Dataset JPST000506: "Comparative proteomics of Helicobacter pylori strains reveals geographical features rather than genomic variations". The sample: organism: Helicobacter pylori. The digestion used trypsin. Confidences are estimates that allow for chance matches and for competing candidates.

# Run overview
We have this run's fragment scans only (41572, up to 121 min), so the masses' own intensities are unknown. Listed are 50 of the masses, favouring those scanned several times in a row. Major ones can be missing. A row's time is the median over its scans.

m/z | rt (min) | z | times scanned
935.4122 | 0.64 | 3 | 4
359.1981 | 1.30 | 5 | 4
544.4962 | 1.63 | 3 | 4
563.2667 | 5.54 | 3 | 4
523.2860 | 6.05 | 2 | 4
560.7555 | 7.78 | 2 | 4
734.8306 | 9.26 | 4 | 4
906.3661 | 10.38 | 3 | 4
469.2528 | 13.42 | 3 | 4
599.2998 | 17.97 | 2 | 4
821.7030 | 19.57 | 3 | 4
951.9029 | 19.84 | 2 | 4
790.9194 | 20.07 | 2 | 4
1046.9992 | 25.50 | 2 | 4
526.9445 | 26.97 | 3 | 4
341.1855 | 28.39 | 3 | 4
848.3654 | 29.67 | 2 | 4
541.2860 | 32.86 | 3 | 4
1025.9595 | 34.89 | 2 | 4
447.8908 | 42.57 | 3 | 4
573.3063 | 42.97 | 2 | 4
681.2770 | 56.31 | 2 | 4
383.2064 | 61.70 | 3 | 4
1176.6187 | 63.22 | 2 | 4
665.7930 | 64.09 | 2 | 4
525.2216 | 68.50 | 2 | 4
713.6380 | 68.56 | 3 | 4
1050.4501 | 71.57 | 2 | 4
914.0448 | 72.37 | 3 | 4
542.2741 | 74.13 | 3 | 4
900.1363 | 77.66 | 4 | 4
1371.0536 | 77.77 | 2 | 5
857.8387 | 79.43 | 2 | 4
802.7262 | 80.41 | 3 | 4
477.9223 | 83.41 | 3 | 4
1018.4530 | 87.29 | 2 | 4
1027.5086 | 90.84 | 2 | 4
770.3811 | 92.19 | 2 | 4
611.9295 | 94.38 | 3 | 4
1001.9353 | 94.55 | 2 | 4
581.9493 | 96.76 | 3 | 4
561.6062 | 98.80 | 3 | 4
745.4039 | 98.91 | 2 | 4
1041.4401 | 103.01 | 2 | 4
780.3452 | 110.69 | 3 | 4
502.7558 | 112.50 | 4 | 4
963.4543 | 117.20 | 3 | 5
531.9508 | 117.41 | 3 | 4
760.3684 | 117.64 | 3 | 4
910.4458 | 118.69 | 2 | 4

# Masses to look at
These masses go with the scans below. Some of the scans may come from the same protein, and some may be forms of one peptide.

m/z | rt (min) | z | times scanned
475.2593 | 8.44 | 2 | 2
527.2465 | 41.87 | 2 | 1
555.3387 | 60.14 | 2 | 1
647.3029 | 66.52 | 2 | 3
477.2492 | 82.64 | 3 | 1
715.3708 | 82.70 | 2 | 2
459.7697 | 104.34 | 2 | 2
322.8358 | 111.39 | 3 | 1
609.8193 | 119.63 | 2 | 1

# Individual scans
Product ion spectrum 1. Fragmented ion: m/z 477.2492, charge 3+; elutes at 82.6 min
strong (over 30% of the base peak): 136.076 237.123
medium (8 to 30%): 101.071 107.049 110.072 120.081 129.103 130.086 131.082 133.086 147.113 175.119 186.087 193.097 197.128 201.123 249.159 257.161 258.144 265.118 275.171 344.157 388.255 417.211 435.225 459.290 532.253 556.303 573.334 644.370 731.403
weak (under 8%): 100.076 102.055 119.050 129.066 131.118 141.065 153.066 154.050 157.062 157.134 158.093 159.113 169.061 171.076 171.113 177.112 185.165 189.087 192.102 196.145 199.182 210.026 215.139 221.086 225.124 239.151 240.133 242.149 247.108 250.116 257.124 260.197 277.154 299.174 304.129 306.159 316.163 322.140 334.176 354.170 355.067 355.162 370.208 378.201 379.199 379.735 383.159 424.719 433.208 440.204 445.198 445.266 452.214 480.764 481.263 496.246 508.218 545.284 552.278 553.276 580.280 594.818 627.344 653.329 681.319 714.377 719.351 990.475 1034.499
Peaks accounted for: y1 at 147.11, y2 at 275.17, y3 at 388.26, y4 at 459.29, y5 at 573.33, y6 at 644.37, y7 at 731.40, b2 at 265.12, b3 at 378.20, b4 at 435.23, y1-H2O at 129.10, y1-NH3 at 130.09, y2-H2O at 257.16, y2-NH3 at 258.14, y5-NH3 at 556.30, y6-NH3 at 627.34, y7-NH3 at 714.38, b2-H2O at 247.11, b4-H2O at 417.21, b5-H2O at 580.28, b6-H2O at 681.32, a2 at 237.12, internal AN-CO at 158.09, internal TS-H2O at 171.08, internal LG at 171.11, internal AN at 186.09, internal TS at 189.09, internal IQ at 242.15, internal YL-CO at 249.16, internal ANA at 257.12, internal YL at 277.15, internal NAI at 299.17, internal GYT-H2O at 304.13, internal GYT at 322.14, internal YLG at 334.18, internal SANA at 344.16, internal ANAI at 370.21, Imm-Q at 101.07, Imm-Y at 136.08
Likeliest peptide: TYLGYTSANAIQK
Conf.: 0.99

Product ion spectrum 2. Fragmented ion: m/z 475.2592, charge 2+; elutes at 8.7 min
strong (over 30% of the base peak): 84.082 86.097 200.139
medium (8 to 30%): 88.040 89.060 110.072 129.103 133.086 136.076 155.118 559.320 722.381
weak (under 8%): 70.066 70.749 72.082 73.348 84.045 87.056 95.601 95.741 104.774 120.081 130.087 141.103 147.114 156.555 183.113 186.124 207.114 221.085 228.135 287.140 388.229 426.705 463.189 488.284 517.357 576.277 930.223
Peaks accounted for: y1 at 147.11, y4 at 488.28, y5 at 559.32, y6 at 722.38, b2 at 228.14, b5 at 576.28, y1-H2O at 129.10, y1-NH3 at 130.09, a1 at 87.06, a2 at 200.14, Imm-K-NH3 at 84.08, Imm-L/I at 86.10, Imm-Y at 136.08
Likeliest peptide: NIYANNLK
Conf.: 0.99

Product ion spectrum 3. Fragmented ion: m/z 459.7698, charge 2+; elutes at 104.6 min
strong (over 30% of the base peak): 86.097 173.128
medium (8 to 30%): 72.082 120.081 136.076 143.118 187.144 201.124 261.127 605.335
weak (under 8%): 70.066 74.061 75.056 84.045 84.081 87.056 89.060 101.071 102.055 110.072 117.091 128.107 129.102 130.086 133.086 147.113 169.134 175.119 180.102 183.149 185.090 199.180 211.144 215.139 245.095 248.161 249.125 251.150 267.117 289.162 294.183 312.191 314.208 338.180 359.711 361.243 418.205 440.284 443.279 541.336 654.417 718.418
Peaks accounted for: y1 at 147.11, y2 at 248.16, y3 at 361.24, y5 at 605.34, y6 at 718.42, y6^2 at 359.71, b2 at 201.12, b3 at 314.21, y1-H2O at 129.10, y1-NH3 at 130.09, y4-H2O at 440.28, y5-CH4SO at 541.34, y6-CH4SO at 654.42, a2 at 173.13, internal PL-CO at 183.15, internal LT-CO at 187.14, internal PL at 211.14, internal LT at 215.14, internal M(+15.99)P at 245.10, internal LM(+15.99) at 261.13, internal PLT-H2O at 294.18, internal PLT at 312.19, Imm-P at 70.07, Imm-T at 74.06, Imm-K-NH3 at 84.08, Imm-L/I at 86.10
Likeliest peptide: SLLM(+15.99)PLTK
Conf.: 0.99

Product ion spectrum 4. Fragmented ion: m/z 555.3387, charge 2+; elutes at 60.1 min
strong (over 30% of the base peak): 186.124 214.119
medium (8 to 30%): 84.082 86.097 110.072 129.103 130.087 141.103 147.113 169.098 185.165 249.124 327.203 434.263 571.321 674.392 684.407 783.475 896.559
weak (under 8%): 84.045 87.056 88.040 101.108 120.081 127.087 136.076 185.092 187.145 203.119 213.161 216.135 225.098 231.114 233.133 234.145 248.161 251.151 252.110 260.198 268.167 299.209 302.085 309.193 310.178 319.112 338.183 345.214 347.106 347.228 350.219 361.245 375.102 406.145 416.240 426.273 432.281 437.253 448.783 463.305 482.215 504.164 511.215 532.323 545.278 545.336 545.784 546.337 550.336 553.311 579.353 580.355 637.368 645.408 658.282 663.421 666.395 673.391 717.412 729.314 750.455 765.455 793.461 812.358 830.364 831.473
Peaks accounted for: y1 at 147.11, y2 at 234.15, y3 at 347.23, y4 at 434.26, y5 at 571.32, y6 at 684.41, y7 at 783.48, y8 at 896.56, y8^2 at 448.78, b2 at 214.12, b3 at 327.20, b4 at 426.27, y1-H2O at 129.10, y1-NH3 at 130.09, y2-H2O at 216.14, y5-H2O at 553.31, y6-H2O at 666.40, b3-H2O at 309.19, b3-NH3 at 310.18, a1 at 87.06, a2 at 186.12, a3 at 299.21, prec-H2O^2 at 546.34, internal VL-CO at 185.17, internal VL at 213.16, internal HS at 225.10, internal IH at 251.15, internal IHS at 338.18, internal VIH at 350.22, internal VIHS at 437.25, internal LVIH at 463.31, Imm-K-NH3 at 84.08, Imm-L/I at 86.10, Imm-K at 101.11, Imm-H at 110.07
Likeliest peptide: NVLVIHSLSK
Conf.: 0.99

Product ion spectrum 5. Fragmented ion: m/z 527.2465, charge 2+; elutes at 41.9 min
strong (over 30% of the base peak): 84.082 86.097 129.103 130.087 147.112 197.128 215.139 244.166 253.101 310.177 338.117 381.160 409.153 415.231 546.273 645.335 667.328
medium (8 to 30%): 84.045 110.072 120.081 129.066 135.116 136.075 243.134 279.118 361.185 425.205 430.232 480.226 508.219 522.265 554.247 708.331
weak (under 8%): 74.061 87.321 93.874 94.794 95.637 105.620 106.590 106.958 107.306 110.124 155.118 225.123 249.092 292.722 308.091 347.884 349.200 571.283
Peaks accounted for: nothing assigned
Likeliest peptide: not identified

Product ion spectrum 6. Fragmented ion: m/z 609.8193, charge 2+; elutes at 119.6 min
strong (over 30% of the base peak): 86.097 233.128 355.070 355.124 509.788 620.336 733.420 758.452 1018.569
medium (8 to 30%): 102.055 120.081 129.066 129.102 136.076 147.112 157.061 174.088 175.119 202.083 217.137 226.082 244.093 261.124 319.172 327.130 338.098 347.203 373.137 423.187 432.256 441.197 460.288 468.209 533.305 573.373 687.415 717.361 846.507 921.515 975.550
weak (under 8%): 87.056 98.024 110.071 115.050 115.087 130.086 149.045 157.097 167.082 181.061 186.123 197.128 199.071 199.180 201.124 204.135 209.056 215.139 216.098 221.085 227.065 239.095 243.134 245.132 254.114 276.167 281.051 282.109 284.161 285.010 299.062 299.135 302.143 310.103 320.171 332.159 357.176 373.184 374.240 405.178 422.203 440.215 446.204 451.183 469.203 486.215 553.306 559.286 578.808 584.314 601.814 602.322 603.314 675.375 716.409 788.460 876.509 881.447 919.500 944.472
Peaks accounted for: y1 at 175.12, y3 at 319.17, y4 at 432.26, y5 at 533.31, y6 at 620.34, y7 at 733.42, y8 at 846.51, y9 at 975.55, b2 at 244.09, b3 at 373.14, b4 at 486.22, y3-NH3 at 302.14, y6-H2O at 602.32, y6-NH3 at 603.31, b2-H2O at 226.08, b2-NH3 at 227.07, b3-H2O at 355.12, b4-H2O at 468.21, a1 at 102.06, a2 at 216.10, internal NEL at 357.18, Imm-L/I at 86.10, Imm-N at 87.06
Likeliest peptide: ENELISTLGSR
Conf.: 0.99

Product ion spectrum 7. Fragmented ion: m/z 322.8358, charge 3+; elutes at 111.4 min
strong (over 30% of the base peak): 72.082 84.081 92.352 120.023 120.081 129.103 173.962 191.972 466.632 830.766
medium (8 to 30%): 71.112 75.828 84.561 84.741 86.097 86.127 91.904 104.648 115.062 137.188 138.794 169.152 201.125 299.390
Peaks accounted for: nothing assigned
Likeliest peptide: no confident match

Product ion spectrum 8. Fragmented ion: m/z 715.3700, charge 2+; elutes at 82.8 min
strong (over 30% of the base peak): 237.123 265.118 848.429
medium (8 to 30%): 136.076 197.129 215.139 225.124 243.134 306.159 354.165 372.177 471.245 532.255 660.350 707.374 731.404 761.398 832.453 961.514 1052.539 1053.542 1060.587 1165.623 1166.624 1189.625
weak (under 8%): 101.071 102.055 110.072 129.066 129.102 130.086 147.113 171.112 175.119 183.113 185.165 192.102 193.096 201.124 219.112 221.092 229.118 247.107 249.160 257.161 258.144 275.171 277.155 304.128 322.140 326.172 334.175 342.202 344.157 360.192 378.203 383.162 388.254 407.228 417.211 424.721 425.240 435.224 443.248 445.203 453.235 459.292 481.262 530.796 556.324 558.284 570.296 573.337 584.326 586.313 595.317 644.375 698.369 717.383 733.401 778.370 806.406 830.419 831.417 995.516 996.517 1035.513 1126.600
Same neutral mass as scan 1, in a different charge state and at about the same time. Recurring here: scan 1's b4, y1, y2, y3, y4, y5, y6 and y7.
Peaks accounted for: y1 at 147.11, y2 at 275.17, y3 at 388.25, y4 at 459.29, y5 at 573.34, y6 at 644.38, y7 at 731.40, y8 at 832.45, y9 at 995.52, y10 at 1052.54, y11 at 1165.62, b2 at 265.12, b3 at 378.20, b4 at 435.22, y1-H2O at 129.10, y1-NH3 at 130.09, y2-H2O at 257.16, y2-NH3 at 258.14, y10-NH3 at 1035.51, b2-H2O at 247.11, b3-H2O at 360.19, b4-H2O at 417.21, a2 at 237.12, a4 at 407.23, internal GYT-H2O at 304.13, internal GYT at 322.14, internal YLG at 334.18, internal SANA at 344.16, Imm-Q at 101.07, Imm-Y at 136.08, y9 isotope at 996.52, y10 isotope at 1053.54, y11 isotope at 1166.62
Likeliest peptide: TYLGYTSANAIQK
Conf.: 0.99

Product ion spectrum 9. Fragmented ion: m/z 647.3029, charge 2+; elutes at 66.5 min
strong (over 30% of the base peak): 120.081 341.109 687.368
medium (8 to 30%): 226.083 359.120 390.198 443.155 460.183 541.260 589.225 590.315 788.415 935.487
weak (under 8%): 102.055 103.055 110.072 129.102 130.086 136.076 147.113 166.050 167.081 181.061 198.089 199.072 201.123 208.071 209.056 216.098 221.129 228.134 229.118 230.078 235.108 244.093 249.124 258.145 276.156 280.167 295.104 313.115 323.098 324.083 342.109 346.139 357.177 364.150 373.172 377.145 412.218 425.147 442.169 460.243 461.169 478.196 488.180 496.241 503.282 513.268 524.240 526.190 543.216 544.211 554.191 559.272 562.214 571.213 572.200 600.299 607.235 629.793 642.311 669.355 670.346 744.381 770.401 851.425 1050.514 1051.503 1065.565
Peaks accounted for: y1 at 147.11, y2 at 276.16, y3 at 390.20, y4 at 503.28, y5 at 590.32, y6 at 687.37, y7 at 788.42, y8 at 935.49, y9 at 1050.51, b2 at 244.09, b3 at 359.12, b5 at 607.24, y1-H2O at 129.10, y1-NH3 at 130.09, y2-H2O at 258.15, y3-NH3 at 373.17, y6-H2O at 669.36, y6-NH3 at 670.35, y7-H2O at 770.40, b2-H2O at 226.08, b3-H2O at 341.11, b4-H2O at 488.18, b5-H2O at 589.23, a1 at 102.06, a2 at 216.10, internal SL at 201.12, internal FT-CO at 221.13, internal LN at 228.13, internal ND at 230.08, internal FT at 249.12, internal DFT-H2O at 346.14, internal LNE at 357.18, internal DFT at 364.15, internal NDF at 377.15, internal PSLN at 412.22, internal NDFT at 478.20, internal PSLNE at 541.26, Imm-F at 120.08
Likeliest peptide: ENDFTPSLNEK
Conf.: 0.99

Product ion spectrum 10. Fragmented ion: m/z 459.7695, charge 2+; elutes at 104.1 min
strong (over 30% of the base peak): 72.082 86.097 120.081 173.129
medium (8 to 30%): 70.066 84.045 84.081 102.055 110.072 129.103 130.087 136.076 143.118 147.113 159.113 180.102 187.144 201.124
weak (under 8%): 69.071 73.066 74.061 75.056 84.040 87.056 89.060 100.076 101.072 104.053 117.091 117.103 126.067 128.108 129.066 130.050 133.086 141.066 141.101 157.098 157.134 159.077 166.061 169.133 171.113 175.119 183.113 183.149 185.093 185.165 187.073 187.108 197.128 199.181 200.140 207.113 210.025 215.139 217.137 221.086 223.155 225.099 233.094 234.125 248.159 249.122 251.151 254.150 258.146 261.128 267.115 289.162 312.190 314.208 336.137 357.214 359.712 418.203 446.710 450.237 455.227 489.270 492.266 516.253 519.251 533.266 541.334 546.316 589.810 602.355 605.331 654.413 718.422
The same precursor as scan 3. The peaks in common include scan 3's b2, b3, y1, y2, y5, y6 and y6^2.
Peaks accounted for: y1 at 147.11, y2 at 248.16, y5 at 605.33, y6 at 718.42, y6^2 at 359.71, b2 at 201.12, b3 at 314.21, y1-H2O at 129.10, y1-NH3 at 130.09, y5-CH4SO at 541.33, b2-H2O at 183.11, a2 at 173.13, internal LT-CO at 187.14, internal LT-H2O at 197.13, internal LT at 215.14, internal LM(+15.99) at 261.13, internal PLT at 312.19, Imm-P at 70.07, Imm-T at 74.06, Imm-K-NH3 at 84.08, Imm-L/I at 86.10, Imm-M at 104.05
Likeliest peptide: SLLM(+15.99)PLTK
Conf.: 0.85

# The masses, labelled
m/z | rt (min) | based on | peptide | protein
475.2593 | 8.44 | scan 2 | NIYANNLK | Succinyldiaminopimelate transaminase (A0AAE7PJJ4)
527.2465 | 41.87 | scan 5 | unlabelled | -
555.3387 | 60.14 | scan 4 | NVLVIHSLSK | Succinyldiaminopimelate transaminase (A0AAE7PJJ4)
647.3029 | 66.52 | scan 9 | ENDFTPSLNEK | Succinyldiaminopimelate transaminase (A0AAE7PJJ4)
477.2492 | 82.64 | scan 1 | TYLGYTSANAIQK | Succinyldiaminopimelate transaminase (A0AAE7PJJ4)
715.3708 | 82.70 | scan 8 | TYLGYTSANAIQK | Succinyldiaminopimelate transaminase (A0AAE7PJJ4)
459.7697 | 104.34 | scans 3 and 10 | SLLM(+15.99)PLTK | Succinyldiaminopimelate transaminase (A0AAE7PJJ4)
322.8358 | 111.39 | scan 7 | unlabelled | -
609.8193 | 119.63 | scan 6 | ENELISTLGSR | Succinyldiaminopimelate transaminase (A0AAE7PJJ4)

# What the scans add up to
- Scans 1, 2, 3, 4, 6, 8, 9 and 10: 6 peptides of Succinyldiaminopimelate transaminase (HG562_03775, A0AAE7PJJ4). These scans cover residues 81-91, 131-149, 221-230, 257-269 and 286-293 of its 375 residues.